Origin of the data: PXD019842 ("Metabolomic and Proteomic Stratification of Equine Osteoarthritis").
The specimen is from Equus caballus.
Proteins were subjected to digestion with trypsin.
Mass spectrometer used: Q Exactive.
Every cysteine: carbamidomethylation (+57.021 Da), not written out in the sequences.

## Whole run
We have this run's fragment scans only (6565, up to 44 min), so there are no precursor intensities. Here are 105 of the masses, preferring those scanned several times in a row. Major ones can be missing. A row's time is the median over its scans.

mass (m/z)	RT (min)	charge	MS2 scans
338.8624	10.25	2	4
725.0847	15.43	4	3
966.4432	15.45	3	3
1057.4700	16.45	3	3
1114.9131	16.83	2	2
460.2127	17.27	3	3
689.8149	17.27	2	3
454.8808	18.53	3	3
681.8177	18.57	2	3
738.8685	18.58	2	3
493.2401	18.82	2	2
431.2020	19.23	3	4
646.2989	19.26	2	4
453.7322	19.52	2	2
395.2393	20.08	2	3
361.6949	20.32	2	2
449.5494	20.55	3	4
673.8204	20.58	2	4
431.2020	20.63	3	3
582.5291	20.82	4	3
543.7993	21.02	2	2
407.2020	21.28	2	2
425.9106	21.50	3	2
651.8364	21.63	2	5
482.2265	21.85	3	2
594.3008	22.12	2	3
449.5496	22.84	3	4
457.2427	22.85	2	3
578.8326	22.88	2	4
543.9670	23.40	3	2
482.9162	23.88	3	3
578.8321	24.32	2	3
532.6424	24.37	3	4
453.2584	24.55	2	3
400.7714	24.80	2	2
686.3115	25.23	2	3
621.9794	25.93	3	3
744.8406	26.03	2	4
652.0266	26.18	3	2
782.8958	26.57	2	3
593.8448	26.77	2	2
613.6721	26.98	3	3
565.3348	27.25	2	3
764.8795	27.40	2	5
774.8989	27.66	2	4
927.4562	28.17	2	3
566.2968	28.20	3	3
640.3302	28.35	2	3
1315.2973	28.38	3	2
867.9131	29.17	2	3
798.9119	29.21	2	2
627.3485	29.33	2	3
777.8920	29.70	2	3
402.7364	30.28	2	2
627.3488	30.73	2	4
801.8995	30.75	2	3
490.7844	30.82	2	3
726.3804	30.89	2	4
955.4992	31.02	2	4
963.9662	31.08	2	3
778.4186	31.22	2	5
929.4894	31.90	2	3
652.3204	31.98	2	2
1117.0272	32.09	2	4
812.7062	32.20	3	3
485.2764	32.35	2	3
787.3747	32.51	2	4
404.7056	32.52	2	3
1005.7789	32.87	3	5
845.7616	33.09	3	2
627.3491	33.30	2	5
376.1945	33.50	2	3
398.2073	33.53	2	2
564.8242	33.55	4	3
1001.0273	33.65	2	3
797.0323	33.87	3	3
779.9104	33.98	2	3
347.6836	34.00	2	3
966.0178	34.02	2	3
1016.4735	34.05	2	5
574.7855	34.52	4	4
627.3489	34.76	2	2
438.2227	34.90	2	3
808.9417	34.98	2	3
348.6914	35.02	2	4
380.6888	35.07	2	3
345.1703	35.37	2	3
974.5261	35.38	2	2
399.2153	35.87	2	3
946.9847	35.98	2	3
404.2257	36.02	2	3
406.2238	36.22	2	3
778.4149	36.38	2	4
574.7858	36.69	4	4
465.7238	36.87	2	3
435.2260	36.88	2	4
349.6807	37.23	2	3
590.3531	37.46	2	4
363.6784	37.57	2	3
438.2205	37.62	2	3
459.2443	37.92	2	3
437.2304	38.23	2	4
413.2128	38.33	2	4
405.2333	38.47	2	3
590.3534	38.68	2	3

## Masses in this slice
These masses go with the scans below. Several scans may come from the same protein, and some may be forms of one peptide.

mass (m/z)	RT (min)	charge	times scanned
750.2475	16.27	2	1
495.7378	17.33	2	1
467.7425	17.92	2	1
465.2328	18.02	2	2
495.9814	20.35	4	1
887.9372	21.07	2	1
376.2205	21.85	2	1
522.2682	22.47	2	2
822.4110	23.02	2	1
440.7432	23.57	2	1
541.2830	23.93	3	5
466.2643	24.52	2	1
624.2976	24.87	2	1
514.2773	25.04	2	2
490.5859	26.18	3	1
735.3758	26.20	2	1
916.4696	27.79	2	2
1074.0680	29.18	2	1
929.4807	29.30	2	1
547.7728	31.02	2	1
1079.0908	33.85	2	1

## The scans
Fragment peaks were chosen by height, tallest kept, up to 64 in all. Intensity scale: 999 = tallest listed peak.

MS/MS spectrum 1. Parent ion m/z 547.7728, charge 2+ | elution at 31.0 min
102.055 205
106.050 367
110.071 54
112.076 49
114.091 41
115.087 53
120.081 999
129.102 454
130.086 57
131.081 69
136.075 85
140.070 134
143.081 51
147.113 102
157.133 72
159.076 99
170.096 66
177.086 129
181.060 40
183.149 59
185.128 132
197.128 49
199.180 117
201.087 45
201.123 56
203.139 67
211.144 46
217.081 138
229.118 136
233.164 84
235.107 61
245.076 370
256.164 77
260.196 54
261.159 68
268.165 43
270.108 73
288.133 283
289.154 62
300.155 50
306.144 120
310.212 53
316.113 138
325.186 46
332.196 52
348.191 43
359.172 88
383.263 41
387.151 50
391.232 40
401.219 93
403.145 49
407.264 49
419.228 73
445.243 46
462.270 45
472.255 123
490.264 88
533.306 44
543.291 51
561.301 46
Peptide call: ASFLAAIDEAS
Confidence: near certain
Next best: none found
Ions assigned: 106.050 is y1 +S, 177.086 is y2 +A, 159.076 is b2 +AS, 306.144 is b3 +F, 419.228 is b4 +L, 490.264 is b5 +A, 561.301 is b6 +A, 403.145 is y4-H2O, 288.133 is b3-H2O, 401.219 is b4-H2O, 472.255 is b5-H2O, 543.291 is b6-H2O, 131.081 is a2, 391.232 is a4, 462.270 is a5, 533.306 is a6, 256.164 is internal-LAA, 300.155 is internal-AID, 316.113 is internal-DEA, 332.196 is internal-FLA, 348.191 is internal-SFL, 102.055 is E immonium, 120.081 is F immonium

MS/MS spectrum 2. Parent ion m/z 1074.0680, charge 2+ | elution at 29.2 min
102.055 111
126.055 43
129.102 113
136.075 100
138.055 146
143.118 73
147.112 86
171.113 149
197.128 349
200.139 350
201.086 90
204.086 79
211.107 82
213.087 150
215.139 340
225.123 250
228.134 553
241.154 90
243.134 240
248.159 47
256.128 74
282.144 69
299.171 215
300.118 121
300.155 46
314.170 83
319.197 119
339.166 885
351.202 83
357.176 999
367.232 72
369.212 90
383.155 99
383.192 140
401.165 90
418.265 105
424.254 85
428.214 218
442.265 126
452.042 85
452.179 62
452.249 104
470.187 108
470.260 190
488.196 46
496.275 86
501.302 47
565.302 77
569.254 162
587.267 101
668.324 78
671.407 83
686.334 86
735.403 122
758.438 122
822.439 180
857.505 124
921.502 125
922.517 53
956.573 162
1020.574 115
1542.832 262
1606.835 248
Peptide call: EINLAPDSTSVVVSGLM[Oxidation]VATK
Confidence: near certain
Next best: none found
Ions assigned: 147.112 is y1 +K, 248.159 is y2 +T, 319.197 is y3 +A, 418.265 is y4 +V, 565.302 is y5 +M[Oxidation], 735.403 is y7 +GL, 822.439 is y8 +S, 921.502 is y9 +V, 1020.574 is y10 +V, 1606.835 is y16, 243.134 is b2 +EI, 357.176 is b3 +N, 470.260 is b4 +L, 129.102 is y1-H2O, 501.302 is y5-CH4SO, 671.407 is y7-CH4SO, 758.438 is y8-CH4SO, 857.505 is y9-CH4SO, 956.573 is y10-CH4SO, 1542.832 is y16-CH4SO, 225.123 is b2-H2O, 339.166 is b3-H2O, 452.249 is b4-H2O, 102.055 is a1, 215.139 is a2, 442.265 is a4, 143.118 is internal-GL-CO, 171.113 is internal-GL, 200.139 is internal-IN-CO, 213.087 is internal-PD, 228.134 is internal-IN, 299.171 is internal-NLA, 300.118 is internal-PDS, 401.165 is internal-PDST, 488.196 is internal-PDSTS, 587.267 is internal-PDSTSV

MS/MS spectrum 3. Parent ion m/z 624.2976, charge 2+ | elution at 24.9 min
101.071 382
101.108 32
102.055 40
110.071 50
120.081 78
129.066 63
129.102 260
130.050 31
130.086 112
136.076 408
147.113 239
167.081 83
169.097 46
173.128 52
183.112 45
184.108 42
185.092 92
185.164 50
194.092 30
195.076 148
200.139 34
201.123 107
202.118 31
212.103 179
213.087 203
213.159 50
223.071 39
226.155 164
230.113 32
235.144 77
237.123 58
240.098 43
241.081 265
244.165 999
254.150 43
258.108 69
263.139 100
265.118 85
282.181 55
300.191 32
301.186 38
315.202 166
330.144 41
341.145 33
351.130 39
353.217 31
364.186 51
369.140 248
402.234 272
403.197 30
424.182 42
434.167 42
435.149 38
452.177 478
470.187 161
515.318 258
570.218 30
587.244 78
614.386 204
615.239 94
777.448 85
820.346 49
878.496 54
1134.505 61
Peptide call: ISNIPDEYFK + a sodium ion in place of a proton (+21.982 Da) (site open)
Confidence: long shot
Next best: none found
Ions assigned: 147.113 is y1 +K, 820.346 is y6, 1134.505 is y9 +SNI, 201.123 is b2 +IS, 129.102 is y1-H2O, 130.086 is y1-NH3, 183.112 is b2-H2O, 173.128 is a2, 101.108 is K immonium, 120.081 is F immonium, 136.076 is Y immonium

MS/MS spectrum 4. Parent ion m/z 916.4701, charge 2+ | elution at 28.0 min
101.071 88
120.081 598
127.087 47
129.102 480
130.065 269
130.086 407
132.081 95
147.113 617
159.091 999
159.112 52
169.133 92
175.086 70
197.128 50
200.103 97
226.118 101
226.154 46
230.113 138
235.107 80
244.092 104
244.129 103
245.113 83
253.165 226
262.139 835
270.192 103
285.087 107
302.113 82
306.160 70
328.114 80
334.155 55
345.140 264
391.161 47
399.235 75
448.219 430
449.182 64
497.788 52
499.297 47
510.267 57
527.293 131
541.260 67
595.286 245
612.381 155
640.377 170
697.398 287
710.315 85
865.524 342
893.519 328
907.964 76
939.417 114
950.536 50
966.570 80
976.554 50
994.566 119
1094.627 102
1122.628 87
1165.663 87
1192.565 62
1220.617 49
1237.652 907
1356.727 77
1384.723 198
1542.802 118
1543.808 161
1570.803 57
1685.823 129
Peptide call: LREQLGPVTQDFWDK
Confidence: near certain
Next best: none found
Ions assigned: 147.113 is y1 +K, 262.139 is y2 +D, 448.219 is y3 +W, 595.286 is y4 +F, 710.315 is y5 +D, 939.417 is y7 +TQ, 1192.565 is y10 +GPV, 270.192 is b2 +LR, 399.235 is b3 +E, 527.293 is b4 +Q, 640.377 is b5 +L, 697.398 is b6 +G, 893.519 is b8 +PV, 994.566 is b9 +T, 497.788 is b9++, 1122.628 is b10 +Q, 1237.652 is b11 +D, 1384.723 is b12 +F, 1570.803 is b13 +W, 1685.823 is b14 +D, 129.102 is y1-H2O, 130.086 is y1-NH3, 244.129 is y2-H2O, 245.113 is y2-NH3, 253.165 is b2-NH3, 510.267 is b4-NH3, 976.554 is b9-H2O, 1220.617 is b11-NH3, 499.297 is a4, 612.381 is a5, 865.524 is a8, 966.570 is a9, 1094.627 is a10, 1356.727 is a12, 1542.802 is a13, 907.964 is p-NH3++, 169.133 is internal-PV-CO, 197.128 is internal-PV, 230.113 is internal-TQ, 244.092 is internal-QD, 302.113 is internal-WD, 306.160 is internal-FW-CO, 334.155 is internal-FW, 345.140 is internal-TQD, 391.161 is internal-QDF, 449.182 is internal-DFW, 541.260 is internal-PVTQD, 101.071 is Q immonium, 120.081 is F immonium, 159.091 is W immonium, 1543.808 is a13 isotope

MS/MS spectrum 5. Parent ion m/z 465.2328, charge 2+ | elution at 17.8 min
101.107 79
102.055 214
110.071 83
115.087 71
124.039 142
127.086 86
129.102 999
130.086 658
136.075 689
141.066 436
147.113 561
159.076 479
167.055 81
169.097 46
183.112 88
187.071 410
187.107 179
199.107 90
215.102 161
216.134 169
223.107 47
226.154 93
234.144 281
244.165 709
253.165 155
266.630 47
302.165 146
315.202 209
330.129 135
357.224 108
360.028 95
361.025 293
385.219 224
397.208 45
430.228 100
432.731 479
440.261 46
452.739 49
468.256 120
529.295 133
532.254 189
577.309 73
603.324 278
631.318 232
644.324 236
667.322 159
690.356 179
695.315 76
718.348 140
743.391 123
Peptide call: GEVDVDAPK
Confidence: near certain
Next best: none found
Ions assigned: 147.113 is y1 +K, 244.165 is y2 +P, 315.202 is y3 +A, 430.228 is y4 +D, 529.295 is y5 +V, 644.324 is y6 +D, 743.391 is y7 +V, 187.071 is b2 +GE, 129.102 is y1-H2O, 130.086 is y1-NH3, 226.154 is y2-H2O, 159.076 is a2, 330.129 is internal-DVD, 101.107 is K immonium, 102.055 is E immonium

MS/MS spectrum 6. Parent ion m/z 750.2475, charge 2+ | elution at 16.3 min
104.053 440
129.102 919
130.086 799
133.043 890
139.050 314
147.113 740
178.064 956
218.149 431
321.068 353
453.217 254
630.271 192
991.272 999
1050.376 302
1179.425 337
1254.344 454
Peptide call: CCESTSEDCMAK with a sodium ion in place of a proton (+21.982 Da) (unlocalised)
Confidence: toss-up
Next best: none found
Ions assigned: 147.113 is y1 +K, 218.149 is y2 +A, 1050.376 is y9, 1179.425 is y10 +E, 321.068 is b2 +CC, 991.272 is b8, 129.102 is y1-H2O, 130.086 is y1-NH3, 133.043 is a1, 104.053 is M immonium

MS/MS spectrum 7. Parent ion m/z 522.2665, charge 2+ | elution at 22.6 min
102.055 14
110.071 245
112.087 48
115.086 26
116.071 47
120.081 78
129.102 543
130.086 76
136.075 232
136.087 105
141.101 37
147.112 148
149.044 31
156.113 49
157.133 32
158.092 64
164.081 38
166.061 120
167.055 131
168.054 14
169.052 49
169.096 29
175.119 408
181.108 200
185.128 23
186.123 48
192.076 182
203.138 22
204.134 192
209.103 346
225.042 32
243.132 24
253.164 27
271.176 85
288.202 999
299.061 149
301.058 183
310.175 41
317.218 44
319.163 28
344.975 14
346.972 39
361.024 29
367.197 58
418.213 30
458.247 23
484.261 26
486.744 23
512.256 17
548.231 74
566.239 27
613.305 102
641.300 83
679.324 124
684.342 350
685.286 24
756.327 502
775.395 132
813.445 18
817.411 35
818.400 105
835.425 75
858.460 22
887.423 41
Peptide call: AHPALEDLR, carrying a sodium ion in place of a proton (+21.982 Da) at an undetermined site
Confidence: very likely
Next best: none found
Ions assigned: 175.119 is y1 +R, 288.202 is y2 +L, 835.425 is y7, 418.213 is y7++, 486.744 is y8++ +H, 209.103 is b2 +AH, 641.300 is b6, 756.327 is b7 +D, 158.092 is y1-NH3, 271.176 is y2-NH3, 817.411 is y7-H2O, 818.400 is y7-NH3, 181.108 is a2, 613.305 is a6, 141.101 is internal-PA-CO, 157.133 is internal-AL-CO, 169.096 is internal-PA, 185.128 is internal-AL, 548.231 is internal-PALE[Cation:Na]D, 110.071 is H immonium, 112.087 is R-NH3 immonium

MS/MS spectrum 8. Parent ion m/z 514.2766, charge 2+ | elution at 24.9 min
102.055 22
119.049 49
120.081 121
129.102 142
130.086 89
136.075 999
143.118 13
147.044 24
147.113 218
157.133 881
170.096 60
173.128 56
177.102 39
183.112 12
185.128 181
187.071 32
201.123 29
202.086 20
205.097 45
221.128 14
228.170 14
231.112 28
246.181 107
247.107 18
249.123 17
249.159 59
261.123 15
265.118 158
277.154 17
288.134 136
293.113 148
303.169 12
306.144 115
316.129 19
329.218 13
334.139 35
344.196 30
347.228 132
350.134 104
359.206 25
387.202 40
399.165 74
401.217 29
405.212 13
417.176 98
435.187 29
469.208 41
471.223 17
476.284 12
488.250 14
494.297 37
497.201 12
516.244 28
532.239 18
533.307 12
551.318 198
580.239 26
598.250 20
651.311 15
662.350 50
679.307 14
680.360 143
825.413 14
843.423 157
Peptide call: ALYEGFTVK
Confidence: near certain
Next best: none found
Ions assigned: 147.113 is y1 +K, 246.181 is y2 +V, 347.228 is y3 +T, 494.297 is y4 +F, 551.318 is y5 +G, 680.360 is y6 +E, 843.423 is y7 +Y, 185.128 is b2 +AL, 129.102 is y1-H2O, 130.086 is y1-NH3, 228.170 is y2-H2O, 329.218 is y3-H2O, 476.284 is y4-H2O, 533.307 is y5-H2O, 662.350 is y6-H2O, 825.413 is y7-H2O, 516.244 is b5-H2O, 157.133 is a2, 173.128 is internal-TV-CO, 177.102 is internal-GF-CO, 183.112 is internal-TV-H2O, 187.071 is internal-EG, 201.123 is internal-TV, 205.097 is internal-GF, 221.128 is internal-FT-CO, 231.112 is internal-FT-H2O, 249.123 is internal-FT, 249.159 is internal-LY-CO, 265.118 is internal-YE-CO, 277.154 is internal-LY, 288.134 is internal-GFT-H2O, 293.113 is internal-YE, 306.144 is internal-GFT, 316.129 is internal-EGF-H2O, 334.139 is internal-EGF, 350.134 is internal-YEG, 405.212 is internal-GFTV, 435.187 is internal-EGFT, 497.201 is internal-YEGF, 102.055 is E immonium, 120.081 is F immonium, 136.075 is Y immonium

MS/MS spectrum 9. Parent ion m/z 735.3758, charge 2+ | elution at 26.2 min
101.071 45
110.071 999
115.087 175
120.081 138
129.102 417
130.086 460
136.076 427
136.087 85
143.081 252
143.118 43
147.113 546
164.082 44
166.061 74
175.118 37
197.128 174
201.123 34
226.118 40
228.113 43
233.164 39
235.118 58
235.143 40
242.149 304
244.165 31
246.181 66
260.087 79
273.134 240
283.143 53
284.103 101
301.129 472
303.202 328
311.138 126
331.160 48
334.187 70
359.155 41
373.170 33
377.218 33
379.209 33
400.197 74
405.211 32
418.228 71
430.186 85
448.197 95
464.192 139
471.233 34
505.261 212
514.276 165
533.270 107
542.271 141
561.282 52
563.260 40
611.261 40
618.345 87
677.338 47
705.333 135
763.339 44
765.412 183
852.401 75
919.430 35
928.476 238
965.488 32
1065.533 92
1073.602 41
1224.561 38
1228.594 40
Peptide call: AAVYHYFISDGVK
Confidence: near certain
Next best: none found
Ions assigned: 147.113 is y1 +K, 246.181 is y2 +V, 303.202 is y3 +G, 418.228 is y4 +D, 505.261 is y5 +S, 618.345 is y6 +I, 765.412 is y7 +F, 928.476 is y8 +Y, 1065.533 is y9 +H, 533.270 is y9++, 1228.594 is y10 +Y, 143.081 is b2 +AA, 242.149 is b3 +V, 405.211 is b4 +Y, 542.271 is b5 +H, 705.333 is b6 +Y, 852.401 is b7 +F, 965.488 is b8 +I, 1224.561 is b11 +SDG, 129.102 is y1-H2O, 130.086 is y1-NH3, 115.087 is a2, 377.218 is a4, 514.276 is a5, 677.338 is a6, 201.123 is internal-IS, 260.087 is internal-SDG, 273.134 is internal-YH-CO, 283.143 is internal-YF-CO, 301.129 is internal-YH, 311.138 is internal-YF, 359.155 is internal-SDGV, 373.170 is internal-ISDG, 400.197 is internal-VYH, 448.197 is internal-HYF, 464.192 is internal-YHY, 471.233 is internal-AVYH, 561.282 is internal-HYFI, 563.260 is internal-VYHY, 611.261 is internal-YHYF, 110.071 is H immonium, 120.081 is F immonium, 136.076 is Y immonium

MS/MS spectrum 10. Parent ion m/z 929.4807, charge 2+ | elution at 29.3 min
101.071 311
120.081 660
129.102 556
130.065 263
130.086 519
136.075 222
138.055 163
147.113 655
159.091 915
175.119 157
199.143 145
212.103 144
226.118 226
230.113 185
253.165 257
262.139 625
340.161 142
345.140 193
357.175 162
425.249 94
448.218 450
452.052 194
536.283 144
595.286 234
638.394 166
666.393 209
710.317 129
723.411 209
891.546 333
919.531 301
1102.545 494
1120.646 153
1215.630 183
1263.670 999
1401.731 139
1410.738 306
Peptide call: [Delta:H(2)C(2)]-LREQLGPVTQDFWDK
Confidence: long shot
Next best: none found
Ions assigned: 147.113 is y1 +K, 262.139 is y2 +D, 448.218 is y3 +W, 595.286 is y4 +F, 710.317 is y5 +D, 425.249 is b3 +[Delta:H(2)C(2)]-LRE, 666.393 is b5 +QL, 723.411 is b6 +G, 919.531 is b8 +PV, 1263.670 is b11 +TQD, 1410.738 is b12 +F, 129.102 is y1-H2O, 130.086 is y1-NH3, 536.283 is b4-NH3, 638.394 is a5, 212.103 is internal-TQ-H2O, 230.113 is internal-TQ, 345.140 is internal-TQD, 101.071 is Q immonium, 120.081 is F immonium, 159.091 is W immonium

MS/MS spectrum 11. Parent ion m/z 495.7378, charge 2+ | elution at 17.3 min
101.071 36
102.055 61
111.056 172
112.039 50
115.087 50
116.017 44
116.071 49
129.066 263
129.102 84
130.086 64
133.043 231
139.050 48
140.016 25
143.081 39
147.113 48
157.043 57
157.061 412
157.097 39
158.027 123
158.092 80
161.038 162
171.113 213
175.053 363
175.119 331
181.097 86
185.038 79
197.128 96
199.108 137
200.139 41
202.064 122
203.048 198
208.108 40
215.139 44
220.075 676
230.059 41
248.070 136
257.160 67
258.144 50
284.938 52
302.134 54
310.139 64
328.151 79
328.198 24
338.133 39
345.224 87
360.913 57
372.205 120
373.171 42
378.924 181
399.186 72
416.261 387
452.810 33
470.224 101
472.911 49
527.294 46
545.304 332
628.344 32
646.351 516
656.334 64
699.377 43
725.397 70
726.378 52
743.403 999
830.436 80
Peptide call: CSPTEAAVR
Confidence: near certain
Next best: none found
Ions assigned: 175.119 is y1 +R, 345.224 is y3 +AV, 416.261 is y4 +A, 545.304 is y5 +E, 646.351 is y6 +T, 743.403 is y7 +P, 372.205 is y7++, 830.436 is y8 +S, 248.070 is b2 +CS, 158.092 is y1-NH3, 257.160 is y2-NH3, 328.198 is y3-NH3, 527.294 is y5-H2O, 628.344 is y6-H2O, 725.397 is y7-H2O, 726.378 is y7-NH3, 230.059 is b2-H2O, 133.043 is a1, 220.075 is a2, 115.087 is internal-AA-CO, 143.081 is internal-AA, 171.113 is internal-AV, 181.097 is internal-PT-H2O, 199.108 is internal-PT, 302.134 is internal-TEA, 310.139 is internal-PTE-H2O, 328.151 is internal-PTE, 373.171 is internal-TEAA, 399.186 is internal-PTEA, 470.224 is internal-PTEAA, 102.055 is E immonium

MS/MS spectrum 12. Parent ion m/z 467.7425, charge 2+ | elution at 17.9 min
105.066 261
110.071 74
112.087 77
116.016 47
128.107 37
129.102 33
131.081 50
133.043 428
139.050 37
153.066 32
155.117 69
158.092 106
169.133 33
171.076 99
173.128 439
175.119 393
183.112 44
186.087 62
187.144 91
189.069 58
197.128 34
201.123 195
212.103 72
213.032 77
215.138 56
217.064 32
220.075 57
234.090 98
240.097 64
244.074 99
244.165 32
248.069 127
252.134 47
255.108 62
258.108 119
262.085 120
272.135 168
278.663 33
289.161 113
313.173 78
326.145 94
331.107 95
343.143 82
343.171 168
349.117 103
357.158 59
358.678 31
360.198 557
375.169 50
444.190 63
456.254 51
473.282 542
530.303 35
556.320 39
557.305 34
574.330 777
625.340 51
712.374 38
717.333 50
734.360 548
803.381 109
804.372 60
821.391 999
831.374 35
Peptide call: ISCTIANR
Confidence: near certain
Next best: none found
Ions assigned: 175.119 is y1 +R, 289.161 is y2 +N, 360.198 is y3 +A, 473.282 is y4 +I, 574.330 is y5 +T, 734.360 is y6 +C, 821.391 is y7 +S, 201.123 is b2 +IS, 158.092 is y1-NH3, 272.135 is y2-NH3, 343.171 is y3-NH3, 456.254 is y4-NH3, 556.320 is y5-H2O, 557.305 is y5-NH3, 278.663 is y5-H2O++, 717.333 is y6-NH3, 358.678 is y6-H2O++, 803.381 is y7-H2O, 804.372 is y7-NH3, 183.112 is b2-H2O, 343.143 is b3-H2O, 444.190 is b4-H2O, 173.128 is a2, 186.087 is internal-AN, 187.144 is internal-TI-CO, 197.128 is internal-TI-H2O, 215.138 is internal-TI, 220.075 is internal-SC-CO, 234.090 is internal-CT-CO, 244.074 is internal-CT-H2O, 248.069 is internal-SC, 262.085 is internal-CT, 331.107 is internal-SCT-H2O, 349.117 is internal-SCT, 357.158 is internal-CTI-H2O, 375.169 is internal-CTI, 112.087 is R-NH3 immonium, 133.043 is C(cam) immonium

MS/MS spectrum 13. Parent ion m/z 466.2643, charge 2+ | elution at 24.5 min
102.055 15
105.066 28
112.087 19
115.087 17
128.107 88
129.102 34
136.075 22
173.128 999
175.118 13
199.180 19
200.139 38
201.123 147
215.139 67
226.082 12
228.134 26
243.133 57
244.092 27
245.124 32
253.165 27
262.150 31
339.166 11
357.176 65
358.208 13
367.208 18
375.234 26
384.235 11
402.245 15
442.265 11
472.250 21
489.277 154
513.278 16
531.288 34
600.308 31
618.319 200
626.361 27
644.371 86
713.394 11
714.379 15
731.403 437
Peptide call: SILENLRS
Confidence: near certain
Next best: none found
Ions assigned: 262.150 is y2 +RS, 375.234 is y3 +L, 489.277 is y4 +N, 618.319 is y5 +E, 731.403 is y6 +L, 201.123 is b2 +SI, 245.124 is y2-NH3, 358.208 is y3-NH3, 472.250 is y4-NH3, 600.308 is y5-H2O, 713.394 is y6-H2O, 714.379 is y6-NH3, 173.128 is a2, 200.139 is internal-NL-CO, 215.139 is internal-LE-CO, 226.082 is internal-EN-H2O, 228.134 is internal-NL, 243.133 is internal-LE, 244.092 is internal-EN, 339.166 is internal-LEN-H2O, 357.176 is internal-LEN, 384.235 is internal-NLR, 513.278 is internal-ENLR, 102.055 is E immonium, 112.087 is R-NH3 immonium

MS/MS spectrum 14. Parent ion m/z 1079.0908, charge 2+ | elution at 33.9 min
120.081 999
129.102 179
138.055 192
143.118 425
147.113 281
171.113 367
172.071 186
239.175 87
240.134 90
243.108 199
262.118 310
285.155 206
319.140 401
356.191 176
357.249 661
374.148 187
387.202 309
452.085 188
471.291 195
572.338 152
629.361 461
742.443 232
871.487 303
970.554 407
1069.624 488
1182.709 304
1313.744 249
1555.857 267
Peptide call: AVFNGLNQMIVVELGTNPLK
Confidence: near certain
Next best: none found
Ions assigned: 147.113 is y1 +K, 357.249 is y3 +PL, 471.291 is y4 +N, 572.338 is y5 +T, 629.361 is y6 +G, 742.443 is y7 +L, 871.487 is y8 +E, 970.554 is y9 +V, 1069.624 is y10 +V, 1182.709 is y11 +I, 1313.744 is y12 +M, 1555.857 is y14 +NQ, 171.113 is b2 +AV, 129.102 is y1-H2O, 143.118 is a2, 172.071 is internal-NG, 243.108 is internal-NQ, 262.118 is internal-FN, 285.155 is internal-NGL, 319.140 is internal-FNG, 356.191 is internal-LNQ, 374.148 is internal-NQM, 120.081 is F immonium

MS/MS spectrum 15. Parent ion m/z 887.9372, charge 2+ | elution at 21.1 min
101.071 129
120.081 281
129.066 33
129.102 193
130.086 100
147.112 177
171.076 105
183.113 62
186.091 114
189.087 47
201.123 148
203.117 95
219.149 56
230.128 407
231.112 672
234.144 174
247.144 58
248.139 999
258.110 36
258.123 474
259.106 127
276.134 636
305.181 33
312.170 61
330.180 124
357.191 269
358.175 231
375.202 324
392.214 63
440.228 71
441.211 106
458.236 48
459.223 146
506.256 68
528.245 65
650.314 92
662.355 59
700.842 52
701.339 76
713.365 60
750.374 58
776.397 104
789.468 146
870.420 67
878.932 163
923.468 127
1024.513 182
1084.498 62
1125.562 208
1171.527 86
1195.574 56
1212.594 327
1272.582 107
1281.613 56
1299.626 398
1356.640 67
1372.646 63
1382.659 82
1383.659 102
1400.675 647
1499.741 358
Peptide call: QFVTSSTTFNRGGSASK
Confidence: near certain
Next best: none found
Ions assigned: 147.112 is y1 +K, 234.144 is y2 +S, 305.181 is y3 +A, 392.214 is y4 +S, 506.256 is y6 +GG, 662.355 is y7 +R, 776.397 is y8 +N, 923.468 is y9 +F, 1024.513 is y10 +T, 1125.562 is y11 +T, 1212.594 is y12 +S, 1299.626 is y13 +S, 1400.675 is y14 +T, 700.842 is y14++, 1499.741 is y15 +V, 750.374 is y15++, 276.134 is b2 +QF, 375.202 is b3 +V, 650.314 is b6 +TSS, 1383.659 is b13, 129.102 is y1-H2O, 130.086 is y1-NH3, 1195.574 is y12-NH3, 1281.613 is y13-H2O, 1382.659 is y14-H2O, 258.123 is b2-H2O, 259.106 is b2-NH3, 357.191 is b3-H2O, 358.175 is b3-NH3, 458.236 is b4-H2O, 459.223 is b4-NH3, 101.071 is a1, 248.139 is a2, 878.932 is p-H2O++, 171.076 is internal-TS-H2O, 183.113 is internal-VT-H2O, 189.087 is internal-TS, 201.123 is internal-VT, 219.149 is internal-FV-CO, 247.144 is internal-FV, 120.081 is F immonium, 701.339 is y14++ isotope

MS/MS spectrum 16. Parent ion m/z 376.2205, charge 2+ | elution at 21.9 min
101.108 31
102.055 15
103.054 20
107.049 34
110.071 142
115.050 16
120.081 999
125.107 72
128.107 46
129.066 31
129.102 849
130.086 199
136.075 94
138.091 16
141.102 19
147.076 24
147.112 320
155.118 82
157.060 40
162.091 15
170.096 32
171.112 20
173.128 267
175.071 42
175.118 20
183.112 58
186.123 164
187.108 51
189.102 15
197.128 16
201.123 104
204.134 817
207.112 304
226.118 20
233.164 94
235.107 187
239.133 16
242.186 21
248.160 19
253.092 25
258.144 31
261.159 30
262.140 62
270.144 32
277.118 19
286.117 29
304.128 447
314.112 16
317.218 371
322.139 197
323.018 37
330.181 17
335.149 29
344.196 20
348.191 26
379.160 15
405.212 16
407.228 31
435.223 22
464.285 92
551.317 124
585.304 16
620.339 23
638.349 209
Peptide call: LSSFIGK
Confidence: near certain
Next best: none found
Ions assigned: 147.112 is y1 +K, 204.134 is y2 +G, 317.218 is y3 +I, 464.285 is y4 +F, 551.317 is y5 +S, 638.349 is y6 +S, 201.123 is b2 +LS, 435.223 is b4 +SF, 129.102 is y1-H2O, 130.086 is y1-NH3, 186.123 is y2-H2O, 187.108 is y2-NH3, 620.339 is y6-H2O, 183.112 is b2-H2O, 270.144 is b3-H2O, 173.128 is a2, 407.228 is a4, 147.076 is internal-SS-CO, 157.060 is internal-SS-H2O, 171.112 is internal-IG, 175.071 is internal-SS, 207.112 is internal-SF-CO, 233.164 is internal-FI-CO, 235.107 is internal-SF, 261.159 is internal-FI, 304.128 is internal-SSF-H2O, 322.139 is internal-SSF, 330.181 is internal-SFI-H2O, 348.191 is internal-SFI, 405.212 is internal-SFIG, 101.108 is K immonium, 120.081 is F immonium

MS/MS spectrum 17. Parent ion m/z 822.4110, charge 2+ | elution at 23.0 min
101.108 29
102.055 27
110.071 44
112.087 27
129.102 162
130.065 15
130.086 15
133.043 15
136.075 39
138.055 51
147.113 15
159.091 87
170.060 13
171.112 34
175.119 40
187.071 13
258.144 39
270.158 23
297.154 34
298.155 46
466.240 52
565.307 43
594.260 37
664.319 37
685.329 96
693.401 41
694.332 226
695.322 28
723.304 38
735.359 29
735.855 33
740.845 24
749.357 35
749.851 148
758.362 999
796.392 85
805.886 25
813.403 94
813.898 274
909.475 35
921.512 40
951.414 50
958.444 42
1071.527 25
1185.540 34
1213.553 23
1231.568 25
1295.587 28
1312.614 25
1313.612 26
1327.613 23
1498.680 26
Peptide call: KWQEEVEVYRQK + a sodium ion in place of a proton (+21.982 Da) (site open)
Confidence: very likely
Next best: none found
Ions assigned: 147.113 is y1 +K, 693.401 is y5, 921.512 is y7 +VE, 758.362 is y11++, 594.260 is b4, 723.304 is b5 +E, 951.414 is b7 +VE, 1213.553 is b9 +VY, 685.329 is b10++ +R, 749.357 is b11++ +Q, 129.102 is y1-H2O, 130.086 is y1-NH3, 258.144 is y2-NH3, 1312.614 is y10-NH3, 1498.680 is y11-NH3, 749.851 is y11-NH3++, 298.155 is b2-NH3, 740.845 is b11-NH3++, 101.108 is a1, 813.403 is p-H2O++, 813.898 is p-NH3++, 102.055 is E immonium, 112.087 is R-NH3 immonium, 136.075 is Y immonium, 159.091 is W immonium, 1313.612 is y10-NH3 isotope

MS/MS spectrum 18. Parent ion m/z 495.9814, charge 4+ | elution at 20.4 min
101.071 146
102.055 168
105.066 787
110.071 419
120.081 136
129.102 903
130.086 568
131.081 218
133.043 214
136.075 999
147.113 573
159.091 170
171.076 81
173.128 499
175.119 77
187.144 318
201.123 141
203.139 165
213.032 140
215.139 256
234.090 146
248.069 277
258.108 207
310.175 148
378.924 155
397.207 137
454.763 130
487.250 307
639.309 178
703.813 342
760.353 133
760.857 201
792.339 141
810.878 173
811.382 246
Peptide call: ISCTIANRCHEGGQSYK
Confidence: near certain
Next best: none found
Ions assigned: 147.113 is y1 +K, 310.175 is y2 +Y, 397.207 is y3 +S, 639.309 is y6 +GGQ, 703.813 is y12++, 810.878 is y14++ +TI, 201.123 is b2 +IS, 129.102 is y1-H2O, 130.086 is y1-NH3, 173.128 is a2, 187.144 is internal-TI-CO, 215.139 is internal-TI, 248.069 is internal-SC, 101.071 is Q immonium, 102.055 is E immonium, 110.071 is H immonium, 133.043 is C(cam) immonium, 136.075 is Y immonium, 811.382 is y14++ isotope

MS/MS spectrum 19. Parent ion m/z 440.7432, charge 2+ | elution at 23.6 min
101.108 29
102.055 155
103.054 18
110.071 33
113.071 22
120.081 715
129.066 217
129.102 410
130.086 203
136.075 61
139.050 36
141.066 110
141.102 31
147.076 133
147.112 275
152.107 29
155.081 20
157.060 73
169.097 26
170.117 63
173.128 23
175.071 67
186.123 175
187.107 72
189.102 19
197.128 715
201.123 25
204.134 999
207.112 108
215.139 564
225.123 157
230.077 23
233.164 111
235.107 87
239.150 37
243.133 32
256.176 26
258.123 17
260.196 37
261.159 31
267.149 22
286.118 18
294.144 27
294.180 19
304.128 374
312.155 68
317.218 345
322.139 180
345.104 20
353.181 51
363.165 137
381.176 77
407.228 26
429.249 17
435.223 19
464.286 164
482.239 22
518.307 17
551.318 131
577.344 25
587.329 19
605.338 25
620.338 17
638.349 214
Relative to scan 16, this peptide measures about 129.05 Da heavier. Shared peaks include scan 16's y1, y2, y3, y4, y5 and y6.
Peptide call: ELSSFIGK
Confidence: near certain
Next best: none found
Ions assigned: 147.112 is y1 +K, 204.134 is y2 +G, 317.218 is y3 +I, 464.286 is y4 +F, 551.318 is y5 +S, 638.349 is y6 +S, 243.133 is b2 +EL, 129.102 is y1-H2O, 130.086 is y1-NH3, 186.123 is y2-H2O, 187.107 is y2-NH3, 620.338 is y6-H2O, 225.123 is b2-H2O, 312.155 is b3-H2O, 102.055 is a1, 215.139 is a2, 147.076 is internal-SS-CO, 157.060 is internal-SS-H2O, 173.128 is internal-LS-CO, 175.071 is internal-SS, 201.123 is internal-LS, 207.112 is internal-SF-CO, 233.164 is internal-FI-CO, 235.107 is internal-SF, 261.159 is internal-FI, 304.128 is internal-SSF-H2O, 322.139 is internal-SSF, 435.223 is internal-LSSF, 101.108 is K immonium, 120.081 is F immonium

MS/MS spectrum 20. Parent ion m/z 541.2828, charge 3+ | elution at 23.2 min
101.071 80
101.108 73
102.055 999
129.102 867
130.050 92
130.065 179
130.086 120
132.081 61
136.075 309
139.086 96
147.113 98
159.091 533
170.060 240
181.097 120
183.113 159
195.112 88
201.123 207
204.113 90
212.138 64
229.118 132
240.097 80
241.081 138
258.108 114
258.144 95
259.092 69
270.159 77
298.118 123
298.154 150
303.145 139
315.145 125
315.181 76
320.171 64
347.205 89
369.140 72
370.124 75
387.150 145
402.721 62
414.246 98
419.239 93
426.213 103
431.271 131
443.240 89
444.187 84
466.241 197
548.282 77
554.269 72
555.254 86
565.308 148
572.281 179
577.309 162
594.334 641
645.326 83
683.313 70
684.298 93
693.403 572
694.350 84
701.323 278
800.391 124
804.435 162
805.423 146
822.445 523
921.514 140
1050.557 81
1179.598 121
Relative to scan 17, this peptide measures about 21.98 Da lighter. Shared peaks include that scan's y1, y5 and y7. Moved by the same mass: scan 17's b4 to 572.281, b5 to 701.323.
Peptide call: KWQEEVEVYRQK
Confidence: near certain
Next best: none found
Ions assigned: 147.113 is y1 +K, 431.271 is y3 +RQ, 594.334 is y4 +Y, 693.403 is y5 +V, 347.205 is y5++, 822.445 is y6 +E, 921.514 is y7 +V, 1050.557 is y8 +E, 1179.598 is y9 +E, 315.181 is b2 +KW, 443.240 is b3 +Q, 572.281 is b4 +E, 701.323 is b5 +E, 800.391 is b6 +V, 129.102 is y1-H2O, 130.086 is y1-NH3, 258.144 is y2-NH3, 414.246 is y3-NH3, 577.309 is y4-NH3, 804.435 is y6-H2O, 805.423 is y6-NH3, 402.721 is y6-H2O++, 645.326 is y10-H2O++, 298.154 is b2-NH3, 426.213 is b3-NH3, 554.269 is b4-H2O, 555.254 is b4-NH3, 683.313 is b5-H2O, 684.298 is b5-NH3, 101.108 is a1, 201.123 is internal-EV-CO, 229.118 is internal-EV, 240.097 is internal-QE-H2O, 241.081 is internal-EE-H2O, 258.108 is internal-QE, 259.092 is internal-EE, 315.145 is internal-WQ, 320.171 is internal-YR, 369.140 is internal-QEE-H2O, 387.150 is internal-QEE, 419.239 is internal-VYR, 444.187 is internal-WQE, 548.282 is internal-EVYR, 101.071 is Q immonium, 102.055 is E immonium, 136.075 is Y immonium, 159.091 is W immonium

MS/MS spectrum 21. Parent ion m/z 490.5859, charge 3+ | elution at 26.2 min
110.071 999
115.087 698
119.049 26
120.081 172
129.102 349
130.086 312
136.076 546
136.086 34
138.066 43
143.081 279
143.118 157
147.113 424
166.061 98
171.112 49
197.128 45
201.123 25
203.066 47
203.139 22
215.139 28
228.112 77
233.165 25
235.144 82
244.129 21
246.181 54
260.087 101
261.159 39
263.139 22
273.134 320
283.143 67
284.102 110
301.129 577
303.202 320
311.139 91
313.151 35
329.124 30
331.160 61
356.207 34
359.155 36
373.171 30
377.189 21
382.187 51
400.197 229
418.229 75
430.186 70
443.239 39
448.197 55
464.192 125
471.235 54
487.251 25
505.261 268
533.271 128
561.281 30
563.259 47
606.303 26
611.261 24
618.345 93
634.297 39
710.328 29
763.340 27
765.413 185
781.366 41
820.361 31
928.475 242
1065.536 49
Same neutral mass as scan 9, in a different charge state and at about the same time. The peaks in common include that scan's y3, y4, y5, y6, y7, y8, y9 and y9++.
Peptide call: AAVYHYFISDGVK
Confidence: near certain
Next best: none found
Ions assigned: 147.113 is y1 +K, 246.181 is y2 +V, 303.202 is y3 +G, 418.229 is y4 +D, 505.261 is y5 +S, 618.345 is y6 +I, 765.413 is y7 +F, 928.475 is y8 +Y, 1065.536 is y9 +H, 533.271 is y9++, 143.081 is b2 +AA, 129.102 is y1-H2O, 130.086 is y1-NH3, 487.251 is y5-H2O, 244.129 is y5-H2O++, 115.087 is a2, 143.118 is internal-AV-CO, 171.112 is internal-AV, 201.123 is internal-IS, 203.066 is internal-SD, 233.165 is internal-FI-CO, 235.144 is internal-VY-CO, 260.087 is internal-SDG, 261.159 is internal-FI, 263.139 is internal-VY, 273.134 is internal-YH-CO, 283.143 is internal-YF-CO, 301.129 is internal-YH, 311.139 is internal-YF, 359.155 is internal-SDGV, 373.171 is internal-ISDG, 400.197 is internal-VYH, 448.197 is internal-HYF, 464.192 is internal-YHY, 471.235 is internal-AVYH, 561.281 is internal-HYFI, 563.259 is internal-VYHY, 611.261 is internal-YHYF, 110.071 is H immonium, 120.081 is F immonium, 136.076 is Y immonium

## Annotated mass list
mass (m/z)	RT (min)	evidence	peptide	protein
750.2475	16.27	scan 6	CCESTSEDCMAK, carrying a sodium ion in place of a proton (+21.982 Da) at an undetermined site (only a guess)	Vitamin D-binding protein (F6T0P6), if the peptide is right
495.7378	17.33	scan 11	CSPTEAAVR	HAPLN1
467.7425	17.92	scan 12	ISCTIANR	FN1
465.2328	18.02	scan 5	GEVDVDAPK	AHNAK
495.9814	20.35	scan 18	ISCTIANRCHEGGQSYK	FN1
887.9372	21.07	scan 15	QFVTSSTTFNRGGSASK	FGA
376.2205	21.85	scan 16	LSSFIGK	Vitamin D-binding protein (F6T0P6)
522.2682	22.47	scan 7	AHPALEDLR, carrying a sodium ion in place of a proton (+21.982 Da) at an undetermined site	APOA1
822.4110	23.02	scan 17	KWQEEVEVYRQK and a sodium ion in place of a proton (+21.982 Da), position not fixed by the fragments	APOA1
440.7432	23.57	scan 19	ELSSFIGK	Vitamin D-binding protein (F6T0P6)
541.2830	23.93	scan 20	KWQEEVEVYRQK	APOA1
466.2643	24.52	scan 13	SILENLRS	FGB
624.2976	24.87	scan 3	ISNIPDEYFK with a sodium ion in place of a proton (+21.982 Da); the site is not settled (only a guess)	LUM, if the peptide is right
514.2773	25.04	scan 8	ALYEGFTVK	FGB
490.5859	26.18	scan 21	AAVYHYFISDGVK	Complement C3 (A0A9L0RG95)
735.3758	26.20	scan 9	AAVYHYFISDGVK	Complement C3 (A0A9L0RG95)
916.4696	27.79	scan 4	LREQLGPVTQDFWDK	APOA1
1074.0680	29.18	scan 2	EINLAPDSTSVVVSGLM[Oxidation]VATK	FN1
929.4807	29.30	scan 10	[Delta:H(2)C(2)]-LREQLGPVTQDFWDK (only a guess)	APOA1, if the peptide is right
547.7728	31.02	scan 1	ASFLAAIDEAS	APOA1
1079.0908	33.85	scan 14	AVFNGLNQMIVVELGTNPLK	DCN

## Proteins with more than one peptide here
- Scans 1, 4, 7, 17 and 20: 4 peptides of Apolipoprotein A-I (APOA1, A0A9L0RR06). These scans cover residues 83-97, 130-141, 215-223 and 235-245 of its 251 residues. Scan 10 may belong here too.
- Scans 2, 12 and 18: 3 peptides of Fibronectin (FN1, Q28377). These scans cover residues 133-149 and 1858-1878 of its 2477 residues.
- Scans 8 and 13: 2 peptides of Fibrinogen beta chain (FGB, F6PH38). These scans cover residues 204-211 and 358-366 of its 495 residues.
- Scans 16 and 19: 2 peptides of Vitamin D-binding protein (GC, F6T0P6). These scans cover residues 409-416 of its 488 residues. Scan 6 may belong here too.